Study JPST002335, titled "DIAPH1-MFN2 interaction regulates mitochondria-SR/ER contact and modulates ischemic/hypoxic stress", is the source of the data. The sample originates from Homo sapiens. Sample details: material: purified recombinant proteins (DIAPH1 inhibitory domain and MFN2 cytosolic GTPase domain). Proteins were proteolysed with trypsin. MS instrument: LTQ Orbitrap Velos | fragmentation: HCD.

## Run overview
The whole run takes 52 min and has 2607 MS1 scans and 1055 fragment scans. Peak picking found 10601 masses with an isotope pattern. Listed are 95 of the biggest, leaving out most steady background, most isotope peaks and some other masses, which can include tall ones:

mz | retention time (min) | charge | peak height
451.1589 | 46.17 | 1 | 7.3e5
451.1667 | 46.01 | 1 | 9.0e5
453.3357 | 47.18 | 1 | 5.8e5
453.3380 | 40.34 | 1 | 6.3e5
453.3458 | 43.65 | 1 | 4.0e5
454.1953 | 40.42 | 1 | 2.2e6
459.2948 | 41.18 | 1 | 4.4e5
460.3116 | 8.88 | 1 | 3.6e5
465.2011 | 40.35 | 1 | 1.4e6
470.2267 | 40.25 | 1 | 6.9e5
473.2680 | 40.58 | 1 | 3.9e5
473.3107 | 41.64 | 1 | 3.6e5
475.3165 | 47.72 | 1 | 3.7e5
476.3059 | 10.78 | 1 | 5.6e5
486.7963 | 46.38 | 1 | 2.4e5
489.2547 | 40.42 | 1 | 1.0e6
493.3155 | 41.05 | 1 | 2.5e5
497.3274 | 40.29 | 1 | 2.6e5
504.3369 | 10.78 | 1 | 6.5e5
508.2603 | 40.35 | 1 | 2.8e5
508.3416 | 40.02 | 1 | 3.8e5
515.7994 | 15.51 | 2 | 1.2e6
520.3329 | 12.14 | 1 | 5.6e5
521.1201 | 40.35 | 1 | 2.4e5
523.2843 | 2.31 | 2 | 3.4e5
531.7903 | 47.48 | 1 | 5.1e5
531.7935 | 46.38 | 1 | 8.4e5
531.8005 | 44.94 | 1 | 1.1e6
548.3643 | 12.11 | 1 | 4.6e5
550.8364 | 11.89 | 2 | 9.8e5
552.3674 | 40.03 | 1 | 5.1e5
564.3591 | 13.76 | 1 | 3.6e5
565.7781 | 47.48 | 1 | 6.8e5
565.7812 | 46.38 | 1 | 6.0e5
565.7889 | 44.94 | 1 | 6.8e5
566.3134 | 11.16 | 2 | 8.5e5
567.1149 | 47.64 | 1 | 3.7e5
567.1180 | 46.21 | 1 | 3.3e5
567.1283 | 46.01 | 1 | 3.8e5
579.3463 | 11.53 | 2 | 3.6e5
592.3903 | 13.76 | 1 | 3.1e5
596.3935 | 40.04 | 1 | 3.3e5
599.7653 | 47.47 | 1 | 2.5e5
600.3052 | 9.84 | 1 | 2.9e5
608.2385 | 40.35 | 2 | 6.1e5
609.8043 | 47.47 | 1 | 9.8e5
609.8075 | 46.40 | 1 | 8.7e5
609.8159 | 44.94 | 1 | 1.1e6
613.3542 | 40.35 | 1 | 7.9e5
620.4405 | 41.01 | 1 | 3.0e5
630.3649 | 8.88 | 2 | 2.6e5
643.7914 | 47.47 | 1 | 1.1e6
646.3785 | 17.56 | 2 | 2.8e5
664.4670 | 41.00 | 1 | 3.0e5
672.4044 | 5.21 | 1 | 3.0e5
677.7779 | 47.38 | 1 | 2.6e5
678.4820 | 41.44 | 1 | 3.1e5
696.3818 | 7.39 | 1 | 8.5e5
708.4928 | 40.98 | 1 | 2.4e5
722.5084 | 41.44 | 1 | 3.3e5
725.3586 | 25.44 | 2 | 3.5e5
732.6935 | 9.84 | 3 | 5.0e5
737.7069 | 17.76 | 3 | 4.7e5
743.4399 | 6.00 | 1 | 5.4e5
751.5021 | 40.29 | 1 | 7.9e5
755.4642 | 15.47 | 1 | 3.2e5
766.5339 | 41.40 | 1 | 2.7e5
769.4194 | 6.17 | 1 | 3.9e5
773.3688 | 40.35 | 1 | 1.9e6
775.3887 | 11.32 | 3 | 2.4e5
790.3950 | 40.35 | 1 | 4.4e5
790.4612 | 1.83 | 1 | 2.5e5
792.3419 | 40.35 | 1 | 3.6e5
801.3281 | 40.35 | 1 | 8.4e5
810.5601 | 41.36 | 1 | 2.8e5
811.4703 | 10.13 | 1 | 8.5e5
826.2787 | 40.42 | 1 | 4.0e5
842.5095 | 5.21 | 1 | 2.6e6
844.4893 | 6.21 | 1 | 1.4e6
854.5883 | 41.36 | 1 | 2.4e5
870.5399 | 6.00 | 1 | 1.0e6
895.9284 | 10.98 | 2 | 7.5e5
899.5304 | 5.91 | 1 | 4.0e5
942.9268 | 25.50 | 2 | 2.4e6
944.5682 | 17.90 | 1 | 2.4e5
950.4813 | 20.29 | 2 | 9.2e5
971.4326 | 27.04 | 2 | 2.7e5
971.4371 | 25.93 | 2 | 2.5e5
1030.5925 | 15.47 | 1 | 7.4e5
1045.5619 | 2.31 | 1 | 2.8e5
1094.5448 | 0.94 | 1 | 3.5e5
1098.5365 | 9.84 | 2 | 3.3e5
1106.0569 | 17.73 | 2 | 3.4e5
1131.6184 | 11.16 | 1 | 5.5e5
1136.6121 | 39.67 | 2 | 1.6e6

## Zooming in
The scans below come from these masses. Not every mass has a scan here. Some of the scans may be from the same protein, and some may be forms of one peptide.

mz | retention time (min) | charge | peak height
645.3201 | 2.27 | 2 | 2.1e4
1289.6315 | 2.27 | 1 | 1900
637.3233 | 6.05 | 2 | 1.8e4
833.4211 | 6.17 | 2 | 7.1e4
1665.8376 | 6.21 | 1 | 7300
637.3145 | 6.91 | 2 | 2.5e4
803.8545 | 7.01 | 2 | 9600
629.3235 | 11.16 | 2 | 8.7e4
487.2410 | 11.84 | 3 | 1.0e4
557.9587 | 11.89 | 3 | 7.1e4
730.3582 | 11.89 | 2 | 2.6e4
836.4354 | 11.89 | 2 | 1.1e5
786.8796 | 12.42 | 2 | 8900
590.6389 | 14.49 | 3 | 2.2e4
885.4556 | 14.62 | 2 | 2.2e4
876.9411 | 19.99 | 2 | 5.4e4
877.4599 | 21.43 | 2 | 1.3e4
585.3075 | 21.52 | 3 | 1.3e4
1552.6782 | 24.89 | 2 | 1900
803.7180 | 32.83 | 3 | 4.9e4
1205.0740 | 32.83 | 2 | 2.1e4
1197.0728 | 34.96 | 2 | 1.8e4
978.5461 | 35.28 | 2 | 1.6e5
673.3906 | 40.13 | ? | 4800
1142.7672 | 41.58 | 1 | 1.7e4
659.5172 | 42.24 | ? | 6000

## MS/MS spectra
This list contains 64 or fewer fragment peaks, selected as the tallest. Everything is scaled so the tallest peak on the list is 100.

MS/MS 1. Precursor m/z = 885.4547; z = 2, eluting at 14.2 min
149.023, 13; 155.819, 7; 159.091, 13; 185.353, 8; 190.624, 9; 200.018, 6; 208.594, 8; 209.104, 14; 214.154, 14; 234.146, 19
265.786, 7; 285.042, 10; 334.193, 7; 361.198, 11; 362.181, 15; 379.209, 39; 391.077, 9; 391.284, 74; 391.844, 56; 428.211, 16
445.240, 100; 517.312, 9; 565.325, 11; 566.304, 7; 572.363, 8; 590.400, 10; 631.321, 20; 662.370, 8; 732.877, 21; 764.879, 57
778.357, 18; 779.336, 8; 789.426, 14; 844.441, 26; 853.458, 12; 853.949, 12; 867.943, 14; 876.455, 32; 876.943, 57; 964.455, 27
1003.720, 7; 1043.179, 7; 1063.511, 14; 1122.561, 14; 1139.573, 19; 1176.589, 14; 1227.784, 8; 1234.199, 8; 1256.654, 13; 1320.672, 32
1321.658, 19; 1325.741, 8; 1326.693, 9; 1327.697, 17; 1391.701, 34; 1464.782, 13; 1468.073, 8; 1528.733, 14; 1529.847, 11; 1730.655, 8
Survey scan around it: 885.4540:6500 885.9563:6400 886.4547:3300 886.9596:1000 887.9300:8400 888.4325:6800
What each peak is: 234.146 y2 +SK, 445.240 y4 +PN, 631.321 y5 +W, 778.357 y6 +M(ox), 964.455 y8 +SV, 1063.511 y9 +V, 1176.589 y10 +L, 1320.672 y12 +GS, 1391.701 y13 +A, 1528.733 y14 +H, 764.879 y14^2, 379.209 b3 +QLH, 1139.573 b11, 428.211 y4-NH3, 1256.654 y12-CH4SO, 1327.697 y13-CH4SO, 361.198 b3-H2O, 362.181 b3-NH3, 789.426 b8-NH3, 1122.561 b11-NH3, 214.154 a2, 853.458 parent-CH4SO^2, 876.455 parent-H2O^2, 876.943 parent-NH3^2, 209.104 HA internal, 159.091 imm. W
Matches:
- QLHAGSLVSVM(ox)WPNSK, firm

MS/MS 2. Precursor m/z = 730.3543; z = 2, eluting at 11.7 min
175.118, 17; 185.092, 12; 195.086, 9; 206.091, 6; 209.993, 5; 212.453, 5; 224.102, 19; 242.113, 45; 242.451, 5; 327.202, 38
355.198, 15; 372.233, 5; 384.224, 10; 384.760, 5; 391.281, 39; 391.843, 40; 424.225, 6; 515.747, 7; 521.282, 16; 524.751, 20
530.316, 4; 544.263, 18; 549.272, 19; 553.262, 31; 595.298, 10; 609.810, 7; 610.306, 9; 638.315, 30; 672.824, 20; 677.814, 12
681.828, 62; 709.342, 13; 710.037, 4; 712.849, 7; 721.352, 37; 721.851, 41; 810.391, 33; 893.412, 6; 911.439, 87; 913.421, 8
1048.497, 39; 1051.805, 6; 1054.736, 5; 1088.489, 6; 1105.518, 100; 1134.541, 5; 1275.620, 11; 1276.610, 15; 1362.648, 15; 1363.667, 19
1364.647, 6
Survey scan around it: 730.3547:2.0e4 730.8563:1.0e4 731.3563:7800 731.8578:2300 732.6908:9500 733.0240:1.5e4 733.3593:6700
What each peak is: 175.118 y1 +R, 595.298 y4 +C(cam)FL, 709.342 y5 +N, 810.391 y6 +T, 911.439 y7 +T, 1048.497 y8 +H, 524.751 y8^2, 1105.518 y9 +G, 553.262 y9^2, 609.810 y10^2 +I, 1275.620 y11 +G, 638.315 y11^2, 1362.648 y12 +S, 681.828 y12^2, 185.092 b2 +PS, 242.113 b3 +G, 355.198 b4 +I, 549.272 b6 +GH, 515.747 y8-H2O^2, 1088.489 y9-NH3, 544.263 y9-H2O^2, 672.824 y12-H2O^2, 224.102 b3-H2O, 327.202 a4, 521.282 a6, 721.352 parent-H2O^2, 721.851 parent-NH3^2, 195.086 GH internal
Matches:
- PSGIGHTTNC(cam)FLR, firm

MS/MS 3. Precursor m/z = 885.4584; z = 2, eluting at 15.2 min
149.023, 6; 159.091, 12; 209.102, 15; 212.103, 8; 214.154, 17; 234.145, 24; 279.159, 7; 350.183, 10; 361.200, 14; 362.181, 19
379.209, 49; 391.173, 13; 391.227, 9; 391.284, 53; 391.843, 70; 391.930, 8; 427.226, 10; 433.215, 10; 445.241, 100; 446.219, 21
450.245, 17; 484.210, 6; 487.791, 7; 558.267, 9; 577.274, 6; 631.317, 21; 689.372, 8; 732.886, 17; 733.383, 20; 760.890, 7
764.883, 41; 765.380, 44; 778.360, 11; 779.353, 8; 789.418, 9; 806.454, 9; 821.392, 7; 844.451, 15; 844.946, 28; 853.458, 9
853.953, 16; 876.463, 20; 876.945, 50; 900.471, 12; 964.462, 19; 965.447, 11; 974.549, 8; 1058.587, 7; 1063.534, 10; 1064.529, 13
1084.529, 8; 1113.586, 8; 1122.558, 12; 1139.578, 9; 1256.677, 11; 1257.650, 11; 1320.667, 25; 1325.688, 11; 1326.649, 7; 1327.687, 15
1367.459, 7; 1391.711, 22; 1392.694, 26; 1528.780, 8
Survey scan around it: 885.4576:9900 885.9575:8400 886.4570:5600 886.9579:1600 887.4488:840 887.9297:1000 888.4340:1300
The same precursor as scan 1. The peaks in common include that scan's y4, y5, y6, y8, y9, y12, y13 and y14^2.
What each peak is: 234.145 y2 +SK, 445.241 y4 +PN, 631.317 y5 +W, 778.360 y6 +M(ox), 964.462 y8 +SV, 1063.534 y9 +V, 1320.667 y12 +GSL, 1391.711 y13 +A, 1528.780 y14 +H, 764.883 y14^2, 379.209 b3 +QLH, 450.245 b4 +A, 806.454 b8, 1139.578 b11 +SVM(ox), 1325.688 b12 +W, 427.226 y4-H2O, 732.886 y14-CH4SO^2, 361.200 b3-H2O, 362.181 b3-NH3, 433.215 b4-NH3, 577.274 b6-NH3, 689.372 b7-H2O, 789.418 b8-NH3, 974.549 b10-H2O, 1122.558 b11-NH3, 214.154 a2, 853.458 parent-CH4SO^2, 876.463 parent-H2O^2, 876.945 parent-NH3^2, 209.102 HA internal, 212.103 PN internal, 159.091 imm. W, 733.383 y14-CH4SO^2 isotope, 765.380 y14^2 isotope, 853.953 parent-CH4SO^2 isotope, 1064.529 y9 isotope
Matches:
- QLHAGSLVSVM(ox)WPNSK, firm

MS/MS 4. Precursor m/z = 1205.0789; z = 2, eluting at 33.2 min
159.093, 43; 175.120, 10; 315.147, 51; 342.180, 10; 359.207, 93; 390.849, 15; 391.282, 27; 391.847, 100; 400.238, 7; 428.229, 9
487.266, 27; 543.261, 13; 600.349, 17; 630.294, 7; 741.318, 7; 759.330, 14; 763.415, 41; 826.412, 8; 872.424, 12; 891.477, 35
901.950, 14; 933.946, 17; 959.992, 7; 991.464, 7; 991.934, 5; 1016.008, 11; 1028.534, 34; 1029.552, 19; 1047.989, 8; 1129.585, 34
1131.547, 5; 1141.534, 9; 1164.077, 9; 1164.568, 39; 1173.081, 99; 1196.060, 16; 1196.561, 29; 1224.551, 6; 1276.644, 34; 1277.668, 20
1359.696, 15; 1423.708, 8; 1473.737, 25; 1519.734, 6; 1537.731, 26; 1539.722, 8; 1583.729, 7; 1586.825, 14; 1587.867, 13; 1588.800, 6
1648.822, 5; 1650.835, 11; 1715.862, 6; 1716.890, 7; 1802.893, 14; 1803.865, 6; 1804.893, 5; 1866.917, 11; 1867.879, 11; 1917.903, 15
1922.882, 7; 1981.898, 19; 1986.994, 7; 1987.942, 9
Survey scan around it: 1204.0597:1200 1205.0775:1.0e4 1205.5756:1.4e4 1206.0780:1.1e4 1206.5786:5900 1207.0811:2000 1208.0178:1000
What each peak is: 175.120 y1 +R, 359.207 y3 +PS, 487.266 y4 +Q, 600.349 y5 +L, 763.415 y6 +Y, 891.477 y7 +Q, 1028.534 y8 +H, 1129.585 y9 +T, 1276.644 y10 +F, 1423.708 y11 +M(ox), 1537.731 y12 +N, 1650.835 y13 +L, 1866.917 y15 +SE, 933.946 y15^2, 1981.898 y16 +D, 991.464 y16^2, 1047.989 y17^2 +L, 315.147 b3 +AGW, 428.229 b4 +L, 543.261 b5 +D, 630.294 b6 +S, 759.330 b7 +E, 872.424 b8 +L, 1922.882 b16, 342.180 y3-NH3, 1359.696 y11-CH4SO, 1473.737 y12-CH4SO, 1519.734 y12-H2O, 1586.825 y13-CH4SO, 1715.862 y14-CH4SO, 1802.893 y15-CH4SO, 901.950 y15-CH4SO^2, 1016.008 y17-CH4SO^2, 741.318 b7-H2O, 400.238 a4, 1173.081 parent-CH4SO^2, 1196.060 parent-H2O^2, 1196.561 parent-NH3^2, 159.093 imm. W
Matches:
- AGWLDSELNM(ox)FTHQYLQPSR, firm

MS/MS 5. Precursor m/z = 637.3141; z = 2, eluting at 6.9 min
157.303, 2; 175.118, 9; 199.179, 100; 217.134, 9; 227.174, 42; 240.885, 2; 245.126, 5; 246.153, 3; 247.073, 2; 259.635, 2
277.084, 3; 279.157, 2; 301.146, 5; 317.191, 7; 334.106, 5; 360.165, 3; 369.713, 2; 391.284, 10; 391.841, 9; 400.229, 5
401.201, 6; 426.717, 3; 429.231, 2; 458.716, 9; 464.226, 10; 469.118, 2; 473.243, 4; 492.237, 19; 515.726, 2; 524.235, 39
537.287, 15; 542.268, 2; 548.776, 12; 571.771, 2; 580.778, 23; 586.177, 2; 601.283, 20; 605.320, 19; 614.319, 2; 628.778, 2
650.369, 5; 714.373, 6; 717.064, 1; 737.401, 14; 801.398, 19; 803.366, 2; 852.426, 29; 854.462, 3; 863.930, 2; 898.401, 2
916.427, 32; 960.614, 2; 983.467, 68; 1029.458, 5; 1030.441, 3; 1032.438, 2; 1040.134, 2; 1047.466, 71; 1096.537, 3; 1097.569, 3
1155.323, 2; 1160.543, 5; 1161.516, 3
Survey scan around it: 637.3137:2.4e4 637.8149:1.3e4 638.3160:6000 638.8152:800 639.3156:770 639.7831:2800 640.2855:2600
What each peak is: 175.118 y1 +R, 246.153 y2 +A, 317.191 y3 +A, 464.226 y4 +M(ox), 601.283 y5 +H, 301.146 y5^2, 714.373 y6 +L, 801.398 y7 +S, 401.201 y7^2, 916.427 y8 +D, 458.716 y8^2, 1047.466 y9 +M, 524.235 y9^2, 1160.543 y10 +I, 580.778 y10^2, 227.174 b2 +LI, 473.243 b4 +MD, 400.229 y4-CH4SO, 537.287 y5-CH4SO, 650.369 y6-CH4SO, 737.401 y7-CH4SO, 852.426 y8-CH4SO, 426.717 y8-CH4SO^2, 983.467 y9-CH4SO, 1029.458 y9-H2O, 1030.441 y9-NH3, 492.237 y9-CH4SO^2, 515.726 y9-NH3^2, 548.776 y10-CH4SO^2, 571.771 y10-H2O^2, 199.179 a2, 605.320 parent-CH4SO^2, 247.073 MD internal, 334.106 MDS internal
Matches:
- LIMDSLHM(ox)AAR, good

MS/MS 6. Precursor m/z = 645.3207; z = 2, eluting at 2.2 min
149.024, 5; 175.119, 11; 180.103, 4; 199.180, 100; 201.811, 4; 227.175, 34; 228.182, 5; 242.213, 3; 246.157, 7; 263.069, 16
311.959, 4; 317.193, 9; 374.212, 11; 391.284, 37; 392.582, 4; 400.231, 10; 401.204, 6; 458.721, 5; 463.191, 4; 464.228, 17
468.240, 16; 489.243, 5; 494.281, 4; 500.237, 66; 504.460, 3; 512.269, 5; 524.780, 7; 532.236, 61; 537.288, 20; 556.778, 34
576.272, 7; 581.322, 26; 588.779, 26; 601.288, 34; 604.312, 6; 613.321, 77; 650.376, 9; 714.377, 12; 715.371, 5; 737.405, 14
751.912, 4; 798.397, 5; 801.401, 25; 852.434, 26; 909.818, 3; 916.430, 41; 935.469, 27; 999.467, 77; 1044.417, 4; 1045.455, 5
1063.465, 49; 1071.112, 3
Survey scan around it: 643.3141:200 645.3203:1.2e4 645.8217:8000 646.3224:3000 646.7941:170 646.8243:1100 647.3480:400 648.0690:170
Compared with scan 5, the neutral mass is about 16.01 Da heavier. The peaks in common include scan 5's y3, y4, y5, y6, y7, y7^2, y8 and y8^2. Shifted by that mass, divided by the ion's charge: scan 5's y9 to 1063.465, y9^2 to 532.236, y10^2 to 588.779.
What each peak is: 175.119 y1 +R, 246.157 y2 +A, 317.193 y3 +A, 464.228 y4 +M(ox), 601.288 y5 +H, 714.377 y6 +L, 801.401 y7 +S, 401.204 y7^2, 916.430 y8 +D, 458.721 y8^2, 1063.465 y9 +M(ox), 532.236 y9^2, 588.779 y10^2 +I, 227.175 b2 +LI, 374.212 b3 +M(ox), 489.243 b4 +D, 576.272 b5 +S, 400.231 y4-CH4SO, 537.288 y5-CH4SO, 650.376 y6-CH4SO, 737.405 y7-CH4SO, 852.434 y8-CH4SO, 999.467 y9-CH4SO, 1045.455 y9-H2O, 500.237 y9-CH4SO^2, 556.778 y10-CH4SO^2, 512.269 b5-CH4SO, 199.180 a2, 613.321 parent-CH4SO^2, 263.069 M(ox)D internal
Matches:
- LIM(ox)DSLHM(ox)AAR, firm

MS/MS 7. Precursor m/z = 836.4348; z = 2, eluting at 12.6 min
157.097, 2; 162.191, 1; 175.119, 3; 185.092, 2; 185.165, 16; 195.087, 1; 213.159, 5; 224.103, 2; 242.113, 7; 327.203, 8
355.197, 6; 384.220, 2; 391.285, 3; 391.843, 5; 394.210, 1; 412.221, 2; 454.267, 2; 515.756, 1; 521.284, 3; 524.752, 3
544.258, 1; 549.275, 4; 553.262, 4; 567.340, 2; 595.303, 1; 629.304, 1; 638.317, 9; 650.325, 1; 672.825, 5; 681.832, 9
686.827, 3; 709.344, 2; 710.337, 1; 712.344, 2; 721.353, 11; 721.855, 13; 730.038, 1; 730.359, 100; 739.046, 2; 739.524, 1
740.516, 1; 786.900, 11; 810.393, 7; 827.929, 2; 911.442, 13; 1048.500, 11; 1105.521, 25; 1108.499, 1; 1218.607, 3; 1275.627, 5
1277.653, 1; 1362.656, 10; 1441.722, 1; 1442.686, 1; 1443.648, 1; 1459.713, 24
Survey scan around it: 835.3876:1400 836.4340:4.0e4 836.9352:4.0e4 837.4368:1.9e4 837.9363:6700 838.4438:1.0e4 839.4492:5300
Against scan 2, this peptide measures about 212.16 Da heavier. The two peak together, so the shorter may have broken off the longer in the ion source. The peaks in common include scan 2's y8, y8^2, y9, y9^2, y11, y11^2, y12 and y12^2. Moved by the same mass: that scan's b3 to 454.267 (b5 here).
What each peak is: 175.119 y1 +R, 595.303 y4 +C(cam)FL, 709.344 y5 +N, 810.393 y6 +T, 911.442 y7 +T, 1048.500 y8 +H, 524.752 y8^2, 1105.521 y9 +G, 553.262 y9^2, 1218.607 y10 +I, 1275.627 y11 +G, 638.317 y11^2, 1362.656 y12 +S, 681.832 y12^2, 1459.713 y13 +P, 730.359 y13^2, 786.900 y14^2 +L, 213.159 b2 +VL, 454.267 b5 +PSG, 544.258 y9-H2O^2, 672.825 y12-H2O^2, 1442.686 y13-NH3, 721.353 y13-H2O^2, 185.165 a2, 827.929 parent-NH3^2, 157.097 PS-CO internal, 185.092 PS internal, 195.087 GH internal, 224.103 PSG-H2O internal, 242.113 PSG internal, 355.197 LPSG internal, 412.221 PSGIG internal, 549.275 PSGIGH internal, 721.855 y13-H2O^2 isotope
Matches:
- VLPSGIGHTTNC(cam)FLR, firm

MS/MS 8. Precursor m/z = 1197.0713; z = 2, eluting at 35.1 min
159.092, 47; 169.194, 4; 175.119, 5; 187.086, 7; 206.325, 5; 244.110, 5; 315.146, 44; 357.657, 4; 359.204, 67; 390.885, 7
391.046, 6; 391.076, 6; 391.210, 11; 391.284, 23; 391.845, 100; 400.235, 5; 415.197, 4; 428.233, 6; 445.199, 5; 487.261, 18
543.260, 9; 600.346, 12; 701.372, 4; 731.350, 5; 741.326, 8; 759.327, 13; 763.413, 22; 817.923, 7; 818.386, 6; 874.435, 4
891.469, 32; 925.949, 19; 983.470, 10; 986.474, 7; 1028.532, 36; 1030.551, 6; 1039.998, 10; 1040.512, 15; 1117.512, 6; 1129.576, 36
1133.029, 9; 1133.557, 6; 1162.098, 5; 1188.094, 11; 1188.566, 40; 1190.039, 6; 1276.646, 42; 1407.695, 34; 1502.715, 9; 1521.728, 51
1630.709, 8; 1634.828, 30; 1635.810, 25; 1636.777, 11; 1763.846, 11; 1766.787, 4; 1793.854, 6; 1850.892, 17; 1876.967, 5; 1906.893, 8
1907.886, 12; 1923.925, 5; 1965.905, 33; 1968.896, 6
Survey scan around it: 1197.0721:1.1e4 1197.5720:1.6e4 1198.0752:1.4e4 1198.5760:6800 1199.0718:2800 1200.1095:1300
Relative to scan 4, this peptide measures about 16.02 Da lighter. Shared peaks include that scan's y3, y4, y5, y6, y7, y8, y9 and y10. Shifted by that mass: that scan's b16 to 1906.893, y11 to 1407.695, y12 to 1521.728, y13 to 1634.828, y15 to 1850.892.
What each peak is: 175.119 y1 +R, 359.204 y3 +PS, 487.261 y4 +Q, 600.346 y5 +L, 763.413 y6 +Y, 891.469 y7 +Q, 1028.532 y8 +H, 1129.576 y9 +T, 1276.646 y10 +F, 1407.695 y11 +M, 1521.728 y12 +N, 1634.828 y13 +L, 817.923 y13^2, 1763.846 y14 +E, 1850.892 y15 +S, 925.949 y15^2, 1965.905 y16 +D, 983.470 y16^2, 1039.998 y17^2 +L, 1133.029 y18^2 +W, 315.146 b3 +AGW, 428.233 b4 +L, 543.260 b5 +D, 759.327 b7 +SE, 986.474 b9 +LN, 1117.512 b10 +M, 1630.709 b14, 1906.893 b16 +YL, 874.435 y7-NH3, 741.326 b7-H2O, 400.235 a4, 1188.566 parent-NH3^2, 244.110 GW internal, 415.197 WLD internal, 159.092 imm. W, 1907.886 b16 isotope
Matches:
- AGWLDSELNMFTHQYLQPSR, firm

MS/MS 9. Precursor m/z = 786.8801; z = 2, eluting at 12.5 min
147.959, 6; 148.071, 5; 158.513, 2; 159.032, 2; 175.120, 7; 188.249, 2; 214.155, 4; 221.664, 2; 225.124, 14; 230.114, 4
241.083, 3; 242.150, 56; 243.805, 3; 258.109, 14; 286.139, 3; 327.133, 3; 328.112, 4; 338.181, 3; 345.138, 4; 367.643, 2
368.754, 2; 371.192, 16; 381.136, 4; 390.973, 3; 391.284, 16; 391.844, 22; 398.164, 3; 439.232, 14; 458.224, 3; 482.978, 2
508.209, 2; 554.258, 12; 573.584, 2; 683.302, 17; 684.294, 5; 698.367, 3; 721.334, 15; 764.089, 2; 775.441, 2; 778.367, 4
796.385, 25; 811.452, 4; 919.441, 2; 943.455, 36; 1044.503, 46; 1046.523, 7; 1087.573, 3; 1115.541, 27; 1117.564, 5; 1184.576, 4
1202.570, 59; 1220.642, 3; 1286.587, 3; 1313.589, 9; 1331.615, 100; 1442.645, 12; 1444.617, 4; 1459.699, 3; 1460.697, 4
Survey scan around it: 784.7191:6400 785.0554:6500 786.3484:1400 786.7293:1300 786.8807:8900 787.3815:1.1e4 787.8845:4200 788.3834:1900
What each peak is: 175.120 y1 +R, 338.181 y2 +Y, 439.232 y3 +T, 554.258 y4 +D, 683.302 y5 +E, 796.385 y6 +L, 943.455 y7 +F, 1044.503 y8 +T, 1115.541 y9 +A, 1202.570 y10 +S, 1331.615 y11 +E, 242.150 b2 +IQ, 371.192 b3 +E, 458.224 b4 +S, 1442.645 y12-NH3, 721.334 y12-H2O^2, 225.124 b2-NH3, 214.155 a2, 778.367 parent-NH3^2, 230.114 QE-CO internal, 258.109 QE internal, 327.133 QES-H2O internal, 345.138 QES internal
Matches:
- IQESATFLEDTYR, firm

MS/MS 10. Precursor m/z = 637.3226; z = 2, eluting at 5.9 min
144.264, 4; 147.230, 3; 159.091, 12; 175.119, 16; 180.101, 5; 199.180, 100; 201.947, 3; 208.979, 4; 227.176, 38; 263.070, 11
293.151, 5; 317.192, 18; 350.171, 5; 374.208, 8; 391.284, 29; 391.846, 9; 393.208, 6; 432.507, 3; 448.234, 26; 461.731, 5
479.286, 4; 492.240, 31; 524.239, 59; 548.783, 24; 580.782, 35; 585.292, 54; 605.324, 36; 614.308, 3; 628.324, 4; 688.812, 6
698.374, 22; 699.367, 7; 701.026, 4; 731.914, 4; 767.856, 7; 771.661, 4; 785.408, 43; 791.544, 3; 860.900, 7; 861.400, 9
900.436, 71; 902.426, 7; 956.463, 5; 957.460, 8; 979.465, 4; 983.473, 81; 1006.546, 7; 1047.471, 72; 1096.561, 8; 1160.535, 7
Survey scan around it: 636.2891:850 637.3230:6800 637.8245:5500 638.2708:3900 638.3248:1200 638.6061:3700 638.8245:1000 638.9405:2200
The same precursor as scan 5. A modification may sit on another residue here, which would move the fragments between the two sites. Recurring here: scan 5's b2, y1, y3, y9, y9^2 and y10^2.
What each peak is: 175.119 y1 +R, 317.192 y3 +AA, 448.234 y4 +M, 585.292 y5 +H, 293.151 y5^2, 698.374 y6 +L, 785.408 y7 +S, 393.208 y7^2, 900.436 y8 +D, 1047.471 y9 +M(ox), 524.239 y9^2, 580.782 y10^2 +I, 227.176 b2 +LI, 374.208 b3 +M(ox), 957.460 b8, 983.473 y9-CH4SO, 492.240 y9-CH4SO^2, 1096.561 y10-CH4SO, 548.783 y10-CH4SO^2, 199.180 a2, 605.324 parent-CH4SO^2, 628.324 parent-H2O^2, 263.070 M(ox)D internal
Matches:
- LIM(ox)DSLHMAAR, firm

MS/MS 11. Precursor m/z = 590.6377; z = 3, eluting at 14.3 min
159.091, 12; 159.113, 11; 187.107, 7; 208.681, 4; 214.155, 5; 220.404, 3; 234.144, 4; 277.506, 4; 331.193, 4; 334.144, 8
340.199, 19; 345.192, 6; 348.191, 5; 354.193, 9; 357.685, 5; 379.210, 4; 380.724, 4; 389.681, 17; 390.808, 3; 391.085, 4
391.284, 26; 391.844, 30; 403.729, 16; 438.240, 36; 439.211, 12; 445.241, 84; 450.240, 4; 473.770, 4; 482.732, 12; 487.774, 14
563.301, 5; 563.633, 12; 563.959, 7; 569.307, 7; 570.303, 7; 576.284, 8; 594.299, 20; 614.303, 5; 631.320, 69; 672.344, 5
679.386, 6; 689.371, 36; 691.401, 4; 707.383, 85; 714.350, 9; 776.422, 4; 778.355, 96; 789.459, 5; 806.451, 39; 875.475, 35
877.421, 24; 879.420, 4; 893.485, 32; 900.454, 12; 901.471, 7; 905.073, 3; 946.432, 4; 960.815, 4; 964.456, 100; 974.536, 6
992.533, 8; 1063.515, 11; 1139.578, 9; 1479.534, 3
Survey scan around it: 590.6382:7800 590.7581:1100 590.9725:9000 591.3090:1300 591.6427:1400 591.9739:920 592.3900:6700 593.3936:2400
The same neutral mass as scan 1, at another charge and at about the same time. Recurring here: that scan's b3, b11, y2, y4, y5, y6, y8 and y9.
What each peak is: 234.144 y2 +SK, 348.191 y3 +N, 445.241 y4 +P, 631.320 y5 +W, 778.355 y6 +M(ox), 389.681 y6^2, 877.421 y7 +V, 439.211 y7^2, 964.456 y8 +S, 482.732 y8^2, 1063.515 y9 +V, 379.210 b3 +QLH, 450.240 b4 +A, 594.299 b6 +GS, 707.383 b7 +L, 354.193 b7^2, 806.451 b8 +V, 403.729 b8^2, 893.485 b9 +S, 1139.578 b11 +VM(ox), 570.303 b11^2, 900.454 y8-CH4SO, 946.432 y8-H2O, 576.284 b6-H2O, 689.371 b7-H2O, 345.192 b7-H2O^2, 875.475 b9-H2O, 438.240 b9-H2O^2, 974.536 b10-H2O, 487.774 b10-H2O^2, 214.155 a2, 679.386 a7, 569.307 parent-CH4SO^3, 159.113 VS-CO internal, 187.107 VS internal, 334.144 SVM(ox) internal, 159.091 imm. W
Matches:
- QLHAGSLVSVM(ox)WPNSK, firm

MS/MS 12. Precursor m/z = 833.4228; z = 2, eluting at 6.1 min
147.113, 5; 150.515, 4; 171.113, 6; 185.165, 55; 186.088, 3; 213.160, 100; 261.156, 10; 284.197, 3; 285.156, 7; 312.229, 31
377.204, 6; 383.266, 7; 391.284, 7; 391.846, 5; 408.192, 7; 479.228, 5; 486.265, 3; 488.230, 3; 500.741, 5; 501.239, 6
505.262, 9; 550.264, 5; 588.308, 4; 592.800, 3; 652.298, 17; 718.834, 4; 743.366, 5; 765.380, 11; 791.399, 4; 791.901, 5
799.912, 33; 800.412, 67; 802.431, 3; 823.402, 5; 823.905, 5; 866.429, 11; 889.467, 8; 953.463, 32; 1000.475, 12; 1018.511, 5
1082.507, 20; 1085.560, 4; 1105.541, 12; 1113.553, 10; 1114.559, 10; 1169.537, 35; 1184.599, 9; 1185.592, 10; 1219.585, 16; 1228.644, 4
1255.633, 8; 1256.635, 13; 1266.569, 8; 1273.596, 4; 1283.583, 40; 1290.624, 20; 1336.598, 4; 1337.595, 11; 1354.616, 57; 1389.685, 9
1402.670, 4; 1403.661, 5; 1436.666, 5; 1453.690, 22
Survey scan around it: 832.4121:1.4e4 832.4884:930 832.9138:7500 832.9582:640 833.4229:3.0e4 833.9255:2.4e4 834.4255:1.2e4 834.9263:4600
What each peak is: 147.113 y1 +K, 377.204 y3 +TE, 505.262 y4 +Q, 652.298 y5 +M(ox), 765.380 y6 +L, 866.429 y7 +T, 953.463 y8 +S, 1082.507 y9 +E, 1169.537 y10 +S, 1283.583 y11 +N, 1354.616 y12 +A, 1453.690 y13 +V, 213.160 b2 +VL, 312.229 b3 +V, 383.266 b4 +A, 800.412 b8, 488.230 y4-NH3, 802.431 y7-CH4SO, 889.467 y8-CH4SO, 1018.511 y9-CH4SO, 1105.541 y10-CH4SO, 1219.585 y11-CH4SO, 1290.624 y12-CH4SO, 1336.598 y12-H2O, 1337.595 y12-NH3, 1389.685 y13-CH4SO, 1436.666 y13-NH3, 718.834 y13-NH3^2, 185.165 a2, 171.113 VA internal, 186.088 AN internal, 284.197 LVA internal, 285.156 VAN internal
Matches:
- VLVANSESTLM(ox)QTEK, firm

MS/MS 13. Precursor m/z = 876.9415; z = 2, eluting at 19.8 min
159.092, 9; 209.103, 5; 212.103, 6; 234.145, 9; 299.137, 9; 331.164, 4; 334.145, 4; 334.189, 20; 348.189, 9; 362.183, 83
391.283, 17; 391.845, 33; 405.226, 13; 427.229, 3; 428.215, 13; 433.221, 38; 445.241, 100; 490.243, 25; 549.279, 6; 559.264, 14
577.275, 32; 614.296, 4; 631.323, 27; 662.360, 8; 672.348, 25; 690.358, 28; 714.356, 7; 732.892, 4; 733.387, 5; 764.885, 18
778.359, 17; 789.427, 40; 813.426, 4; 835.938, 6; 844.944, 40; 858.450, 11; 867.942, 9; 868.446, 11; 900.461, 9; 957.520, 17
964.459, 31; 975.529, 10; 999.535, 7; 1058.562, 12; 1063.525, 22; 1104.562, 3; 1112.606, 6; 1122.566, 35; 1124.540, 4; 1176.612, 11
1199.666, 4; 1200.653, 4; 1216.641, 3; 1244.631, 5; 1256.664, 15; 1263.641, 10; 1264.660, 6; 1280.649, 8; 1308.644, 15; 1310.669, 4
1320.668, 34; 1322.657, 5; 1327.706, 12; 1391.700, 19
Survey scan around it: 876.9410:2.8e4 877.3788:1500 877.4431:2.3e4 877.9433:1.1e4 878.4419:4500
Compared with scan 11, the neutral mass is about 17.02 Da lighter. Recurring here: scan 11's y2, y3, y4, y5, y6, y8 and y9. Moved by the same mass: that scan's b3 to 362.183, b4 to 433.221, b6 to 577.275, b7 to 690.358, b8 to 789.427.
What each peak is: 234.145 y2 +SK, 348.189 y3 +N, 445.241 y4 +P, 631.323 y5 +W, 778.359 y6 +M(ox), 964.459 y8 +SV, 1063.525 y9 +V, 1176.612 y10 +L, 1263.641 y11 +S, 1320.668 y12 +G, 1391.700 y13 +A, 764.885 y14^2 +H, 362.183 b3 +(pyro)-QLH, 433.221 b4 +A, 490.243 b5 +G, 577.275 b6 +S, 690.358 b7 +L, 789.427 b8 +V, 975.529 b10 +SV, 1122.566 b11 +M(ox), 1308.644 b12 +W, 331.164 y3-NH3, 427.229 y4-H2O, 428.215 y4-NH3, 614.296 y5-NH3, 714.356 y6-CH4SO, 813.426 y7-CH4SO, 900.461 y8-CH4SO, 999.535 y9-CH4SO, 1112.606 y10-CH4SO, 1256.664 y12-CH4SO, 1327.706 y13-CH4SO, 559.264 b6-H2O, 672.348 b7-H2O, 858.450 b9-H2O, 957.520 b10-H2O, 1058.562 b11-CH4SO, 1104.562 b11-H2O, 334.189 a3, 405.226 a4, 549.279 a6, 662.360 a7, 1280.649 a12, 844.944 parent-CH4SO^2, 867.942 parent-H2O^2, 209.103 HA internal, 212.103 PN internal, 299.137 PNS internal, 334.145 SVM(ox) internal, 159.092 imm. W, 868.446 parent-H2O^2 isotope
Matches:
- (pyro)-QLHAGSLVSVM(ox)WPNSK, firm

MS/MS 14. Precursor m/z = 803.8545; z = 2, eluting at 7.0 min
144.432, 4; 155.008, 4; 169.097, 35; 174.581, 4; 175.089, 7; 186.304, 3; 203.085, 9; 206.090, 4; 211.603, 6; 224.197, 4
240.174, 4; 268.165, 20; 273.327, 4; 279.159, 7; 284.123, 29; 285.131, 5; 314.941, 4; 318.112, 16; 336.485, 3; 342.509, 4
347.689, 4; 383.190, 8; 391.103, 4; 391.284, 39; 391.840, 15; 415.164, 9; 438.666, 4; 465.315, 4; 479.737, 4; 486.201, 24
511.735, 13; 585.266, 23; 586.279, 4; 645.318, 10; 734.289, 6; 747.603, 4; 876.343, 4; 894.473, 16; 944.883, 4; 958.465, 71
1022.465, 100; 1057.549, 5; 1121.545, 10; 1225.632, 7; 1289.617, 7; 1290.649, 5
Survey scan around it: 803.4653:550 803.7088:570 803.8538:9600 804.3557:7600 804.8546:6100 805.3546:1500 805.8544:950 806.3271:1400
What each peak is: 1022.465 y9, 511.735 y9^2, 1289.617 y12 +PAV, 645.318 y12^2, 203.085 b2 +AM, 318.112 b3 +D, 415.164 b4 +P, 486.201 b5 +A, 585.266 b6 +V, 958.465 y9-CH4SO, 479.737 y9-CH4SO^2, 175.089 a2, 268.165 PAV internal, 284.123 DPA internal, 383.190 DPAV internal, 734.289 PNM(ox)M(ox)ID internal
Matches:
- AMDPAVPNM(ox)M(ox)IDAAK, fair

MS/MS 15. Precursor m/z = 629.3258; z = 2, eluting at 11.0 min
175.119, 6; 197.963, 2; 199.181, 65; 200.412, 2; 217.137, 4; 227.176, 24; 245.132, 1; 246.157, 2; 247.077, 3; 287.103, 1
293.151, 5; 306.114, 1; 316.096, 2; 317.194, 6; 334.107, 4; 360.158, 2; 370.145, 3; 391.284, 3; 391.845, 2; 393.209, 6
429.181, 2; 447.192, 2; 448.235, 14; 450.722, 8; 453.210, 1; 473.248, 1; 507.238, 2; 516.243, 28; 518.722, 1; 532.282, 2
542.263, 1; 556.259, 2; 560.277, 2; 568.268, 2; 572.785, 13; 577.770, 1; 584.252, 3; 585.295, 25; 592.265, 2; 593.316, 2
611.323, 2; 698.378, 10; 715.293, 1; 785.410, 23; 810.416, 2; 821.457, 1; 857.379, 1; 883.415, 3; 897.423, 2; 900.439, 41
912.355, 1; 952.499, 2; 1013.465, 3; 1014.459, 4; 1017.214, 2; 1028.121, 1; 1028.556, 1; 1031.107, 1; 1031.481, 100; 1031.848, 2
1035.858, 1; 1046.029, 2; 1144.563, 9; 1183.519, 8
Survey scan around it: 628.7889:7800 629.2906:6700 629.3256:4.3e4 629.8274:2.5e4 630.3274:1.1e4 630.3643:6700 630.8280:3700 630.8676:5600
Relative to scan 5, the neutral mass is about 15.98 Da lighter. Shared peaks include scan 5's b2, b4, y1, y2 and y3. Shifted by that mass, divided by the ion's charge: scan 5's y5 to 585.295, y5^2 to 293.151, y7 to 785.410, y7^2 to 393.209, y8 to 900.439.
What each peak is: 175.119 y1 +R, 246.157 y2 +A, 317.194 y3 +A, 448.235 y4 +M, 585.295 y5 +H, 293.151 y5^2, 698.378 y6 +L, 785.410 y7 +S, 393.209 y7^2, 900.439 y8 +D, 450.722 y8^2, 1031.481 y9 +M, 516.243 y9^2, 1144.563 y10 +I, 572.785 y10^2, 227.176 b2 +LI, 473.248 b4 +MD, 560.277 b5 +S, 810.416 b7 +LH, 568.268 y5-NH3, 883.415 y8-NH3, 1013.465 y9-H2O, 1014.459 y9-NH3, 507.238 y9-H2O^2, 199.181 a2, 532.282 a5, 217.137 IM-CO internal, 245.132 IM internal, 247.077 MD internal, 316.096 MDS-H2O internal, 334.107 MDS internal, 360.158 IMD internal, 447.192 IMDS internal, 453.210 DSLH internal
Matches:
- LIMDSLHMAAR, firm

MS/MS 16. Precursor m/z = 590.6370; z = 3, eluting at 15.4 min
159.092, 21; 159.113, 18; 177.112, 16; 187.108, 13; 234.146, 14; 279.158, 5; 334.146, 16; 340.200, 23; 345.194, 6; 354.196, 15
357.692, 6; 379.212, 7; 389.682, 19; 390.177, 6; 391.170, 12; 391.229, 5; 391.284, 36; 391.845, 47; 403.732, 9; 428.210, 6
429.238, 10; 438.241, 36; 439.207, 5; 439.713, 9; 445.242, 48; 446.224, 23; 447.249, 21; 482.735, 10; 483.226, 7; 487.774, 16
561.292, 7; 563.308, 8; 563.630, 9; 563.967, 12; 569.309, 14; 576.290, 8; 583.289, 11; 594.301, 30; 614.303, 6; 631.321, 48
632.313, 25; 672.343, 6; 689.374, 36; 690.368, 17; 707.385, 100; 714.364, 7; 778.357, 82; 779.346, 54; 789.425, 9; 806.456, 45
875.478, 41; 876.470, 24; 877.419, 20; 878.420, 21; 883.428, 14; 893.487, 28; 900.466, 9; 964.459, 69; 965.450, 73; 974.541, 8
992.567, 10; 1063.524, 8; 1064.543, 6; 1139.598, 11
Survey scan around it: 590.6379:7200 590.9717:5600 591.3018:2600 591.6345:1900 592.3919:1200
Same precursor as scan 11. The peaks in common include that scan's y4, y5, y6, y6^2, y7, y8, y8^2 and y9.
What each peak is: 234.146 y2 +SK, 445.242 y4 +PN, 631.321 y5 +W, 778.357 y6 +M(ox), 389.682 y6^2, 877.419 y7 +V, 964.459 y8 +S, 482.735 y8^2, 1063.524 y9 +V, 379.212 b3 +QLH, 594.301 b6 +AGS, 707.385 b7 +L, 354.196 b7^2, 806.456 b8 +V, 403.732 b8^2, 893.487 b9 +S, 447.249 b9^2, 992.567 b10 +V, 1139.598 b11 +M(ox), 428.210 y4-NH3, 614.303 y5-NH3, 714.364 y6-CH4SO, 900.466 y8-CH4SO, 576.290 b6-H2O, 689.374 b7-H2O, 690.368 b7-NH3, 345.194 b7-H2O^2, 789.425 b8-NH3, 875.478 b9-H2O, 876.470 b9-NH3, 438.241 b9-H2O^2, 974.541 b10-H2O, 487.774 b10-H2O^2, 561.292 b11-H2O^2, 569.309 parent-CH4SO^3, 159.113 VS-CO internal, 187.108 VS internal, 334.146 SVM(ox) internal, 159.092 imm. W, 878.420 y7 isotope
Matches:
- QLHAGSLVSVM(ox)WPNSK, firm

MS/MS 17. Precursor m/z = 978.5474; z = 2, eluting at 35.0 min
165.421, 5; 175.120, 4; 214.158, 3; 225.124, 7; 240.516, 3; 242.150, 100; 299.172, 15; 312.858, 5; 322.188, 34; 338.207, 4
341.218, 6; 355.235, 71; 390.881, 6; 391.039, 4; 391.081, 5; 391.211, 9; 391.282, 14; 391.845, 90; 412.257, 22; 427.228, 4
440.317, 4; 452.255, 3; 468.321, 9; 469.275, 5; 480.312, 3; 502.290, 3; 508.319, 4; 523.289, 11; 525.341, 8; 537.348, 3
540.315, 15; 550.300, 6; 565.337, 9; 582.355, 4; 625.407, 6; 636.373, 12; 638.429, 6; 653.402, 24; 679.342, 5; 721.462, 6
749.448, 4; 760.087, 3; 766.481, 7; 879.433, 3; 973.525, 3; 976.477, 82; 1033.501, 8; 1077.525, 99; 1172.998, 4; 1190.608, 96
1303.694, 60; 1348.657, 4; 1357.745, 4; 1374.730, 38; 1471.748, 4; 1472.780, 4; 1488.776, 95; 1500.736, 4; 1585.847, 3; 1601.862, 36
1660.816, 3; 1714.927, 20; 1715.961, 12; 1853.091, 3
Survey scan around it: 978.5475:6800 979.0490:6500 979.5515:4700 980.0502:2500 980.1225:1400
What each peak is: 175.120 y1 +R, 322.188 y2 +F, 550.300 y4 +LD, 679.342 y5 +E, 879.433 y7 +AE, 976.477 y8 +P, 1077.525 y9 +T, 1190.608 y10 +I, 1303.694 y11 +L, 1374.730 y12 +A, 1488.776 y13 +N, 1601.862 y14 +I, 1714.927 y15 +L, 242.150 b2 +LQ, 355.235 b3 +L, 468.321 b4 +I, 653.402 b6 +NA, 766.481 b7 +L, 1471.748 y13-NH3, 225.124 b2-NH3, 338.207 b3-NH3, 565.337 b5-NH3, 636.373 b6-NH3, 214.158 a2, 625.407 a6, 299.172 INA internal, 341.218 LIN internal, 412.257 LINA internal, 469.275 QLIN internal
Matches:
- LQLINALITPAEELDFR, firm

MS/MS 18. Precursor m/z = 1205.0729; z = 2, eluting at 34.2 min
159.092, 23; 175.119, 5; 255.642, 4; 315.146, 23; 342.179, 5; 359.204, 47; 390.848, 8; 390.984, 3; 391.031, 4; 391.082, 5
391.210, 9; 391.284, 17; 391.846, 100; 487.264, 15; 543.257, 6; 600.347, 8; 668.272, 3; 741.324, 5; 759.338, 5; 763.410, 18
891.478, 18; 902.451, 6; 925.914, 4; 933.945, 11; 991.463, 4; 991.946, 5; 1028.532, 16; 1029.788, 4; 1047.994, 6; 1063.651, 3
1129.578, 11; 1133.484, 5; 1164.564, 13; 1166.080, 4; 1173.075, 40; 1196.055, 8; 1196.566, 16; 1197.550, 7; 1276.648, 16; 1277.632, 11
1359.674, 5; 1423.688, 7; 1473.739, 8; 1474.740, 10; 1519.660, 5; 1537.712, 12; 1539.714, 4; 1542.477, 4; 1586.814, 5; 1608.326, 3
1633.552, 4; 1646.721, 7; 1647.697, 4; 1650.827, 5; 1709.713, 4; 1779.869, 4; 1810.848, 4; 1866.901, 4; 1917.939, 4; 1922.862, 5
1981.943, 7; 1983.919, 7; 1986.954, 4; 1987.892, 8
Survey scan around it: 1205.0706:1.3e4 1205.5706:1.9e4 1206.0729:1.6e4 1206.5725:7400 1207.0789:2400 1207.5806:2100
The same precursor as scan 4. Recurring here: scan 4's y10, y11, y12, y13, y15, y15^2, y16^2 and y17^2.
What each peak is: 175.119 y1 +R, 359.204 y3 +PS, 487.264 y4 +Q, 600.347 y5 +L, 763.410 y6 +Y, 891.478 y7 +Q, 1028.532 y8 +H, 1129.578 y9 +T, 1276.648 y10 +F, 1423.688 y11 +M(ox), 1537.712 y12 +N, 1650.827 y13 +L, 1779.869 y14 +E, 1866.901 y15 +S, 933.945 y15^2, 1981.943 y16 +D, 991.463 y16^2, 1047.994 y17^2 +L, 315.146 b3 +AGW, 543.257 b5 +LD, 759.338 b7 +SE, 1133.484 b10 +LNM(ox), 1646.721 b14, 1922.862 b16 +YL, 342.179 y3-NH3, 1586.814 y13-CH4SO, 741.324 b7-H2O, 1173.075 parent-CH4SO^2, 1196.055 parent-H2O^2, 1196.566 parent-NH3^2, 159.092 imm. W
Matches:
- AGWLDSELNM(ox)FTHQYLQPSR, firm

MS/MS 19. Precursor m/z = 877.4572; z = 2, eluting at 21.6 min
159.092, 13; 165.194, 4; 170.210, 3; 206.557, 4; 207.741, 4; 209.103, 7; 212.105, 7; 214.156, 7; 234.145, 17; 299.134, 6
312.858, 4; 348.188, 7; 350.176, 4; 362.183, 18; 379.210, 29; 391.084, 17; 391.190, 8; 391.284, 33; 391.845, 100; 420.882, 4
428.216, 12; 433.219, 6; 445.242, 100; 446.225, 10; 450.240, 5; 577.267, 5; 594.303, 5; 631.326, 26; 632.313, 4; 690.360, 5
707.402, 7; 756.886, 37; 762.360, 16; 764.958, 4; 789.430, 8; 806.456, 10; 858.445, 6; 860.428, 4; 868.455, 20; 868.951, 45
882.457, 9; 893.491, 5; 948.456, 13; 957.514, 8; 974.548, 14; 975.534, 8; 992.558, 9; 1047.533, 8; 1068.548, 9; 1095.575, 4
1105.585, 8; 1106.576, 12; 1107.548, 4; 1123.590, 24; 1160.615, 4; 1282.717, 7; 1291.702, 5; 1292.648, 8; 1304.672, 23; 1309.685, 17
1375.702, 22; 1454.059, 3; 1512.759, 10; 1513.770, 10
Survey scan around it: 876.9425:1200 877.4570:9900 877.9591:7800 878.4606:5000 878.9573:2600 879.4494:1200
Relative to scan 16, the neutral mass is about 15.99 Da lighter. The peaks in common include scan 16's b3, b6, b8, b9, b10, y2, y4 and y5. Moved by the same mass: that scan's b11 to 1123.590, y6 to 762.360, y8 to 948.456, y9 to 1047.533.
What each peak is: 234.145 y2 +SK, 348.188 y3 +N, 445.242 y4 +P, 631.326 y5 +W, 762.360 y6 +M, 948.456 y8 +SV, 1047.533 y9 +V, 1160.615 y10 +L, 1304.672 y12 +GS, 1375.702 y13 +A, 1512.759 y14 +H, 756.886 y14^2, 379.210 b3 +QLH, 450.240 b4 +A, 594.303 b6 +GS, 806.456 b8 +LV, 893.491 b9 +S, 992.558 b10 +V, 1123.590 b11 +M, 1309.685 b12 +W, 428.216 y4-NH3, 362.183 b3-NH3, 433.219 b4-NH3, 577.267 b6-NH3, 690.360 b7-NH3, 789.430 b8-NH3, 974.548 b10-H2O, 975.534 b10-NH3, 1105.585 b11-H2O, 1106.576 b11-NH3, 1292.648 b12-NH3, 214.156 a2, 868.455 parent-H2O^2, 868.951 parent-NH3^2, 209.103 HA internal, 212.105 PN internal, 299.134 PNS internal, 159.092 imm. W, 1513.770 y14 isotope
Matches:
- QLHAGSLVSVMWPNSK, firm

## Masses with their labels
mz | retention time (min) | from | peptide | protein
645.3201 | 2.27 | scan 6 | LIM(ox)DSLHM(ox)AAR | MFN2
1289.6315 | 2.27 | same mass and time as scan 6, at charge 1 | LIM(ox)DSLHM(ox)AAR | MFN2
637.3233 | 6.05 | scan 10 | LIM(ox)DSLHMAAR | MFN2
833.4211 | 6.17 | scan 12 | VLVANSESTLM(ox)QTEK | MFN2
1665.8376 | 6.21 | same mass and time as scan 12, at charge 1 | VLVANSESTLM(ox)QTEK | MFN2
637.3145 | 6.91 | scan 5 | LIMDSLHM(ox)AAR | MFN2
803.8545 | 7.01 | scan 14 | AMDPAVPNM(ox)M(ox)IDAAK (uncertain) | DIAPH1, if the peptide is right
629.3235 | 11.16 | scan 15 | LIMDSLHMAAR | MFN2
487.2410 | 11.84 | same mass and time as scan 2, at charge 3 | PSGIGHTTNC(cam)FLR | MFN2
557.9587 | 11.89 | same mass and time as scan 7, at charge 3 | VLPSGIGHTTNC(cam)FLR | MFN2
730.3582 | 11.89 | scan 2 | PSGIGHTTNC(cam)FLR | MFN2
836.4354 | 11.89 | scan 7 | VLPSGIGHTTNC(cam)FLR | MFN2
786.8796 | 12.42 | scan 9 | IQESATFLEDTYR | MFN2
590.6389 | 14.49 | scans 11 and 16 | QLHAGSLVSVM(ox)WPNSK | MFN2
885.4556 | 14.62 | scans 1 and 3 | QLHAGSLVSVM(ox)WPNSK | MFN2
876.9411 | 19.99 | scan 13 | (pyro)-QLHAGSLVSVM(ox)WPNSK | MFN2
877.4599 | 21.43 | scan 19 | QLHAGSLVSVMWPNSK | MFN2
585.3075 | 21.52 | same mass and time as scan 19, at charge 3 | QLHAGSLVSVMWPNSK | MFN2
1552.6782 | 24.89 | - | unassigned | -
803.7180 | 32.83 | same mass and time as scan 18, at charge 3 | AGWLDSELNM(ox)FTHQYLQPSR | MFN2
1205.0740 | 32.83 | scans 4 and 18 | AGWLDSELNM(ox)FTHQYLQPSR | MFN2
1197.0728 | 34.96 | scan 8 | AGWLDSELNMFTHQYLQPSR | MFN2
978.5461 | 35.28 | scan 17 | LQLINALITPAEELDFR | DIAPH1
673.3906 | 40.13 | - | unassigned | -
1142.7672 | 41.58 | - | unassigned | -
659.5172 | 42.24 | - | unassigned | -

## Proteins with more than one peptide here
- Scans 1, 2, 3, 4, 5, 6, 7, 8, 9, 10, 11, 12, 13, 15, 16, 18 and 19: 7 peptides of Mitofusin-2 (MFN2, O95140). These scans cover residues 50-62, 121-135, 172-187, 224-238, 374-384 and 738-757 of its 757 residues.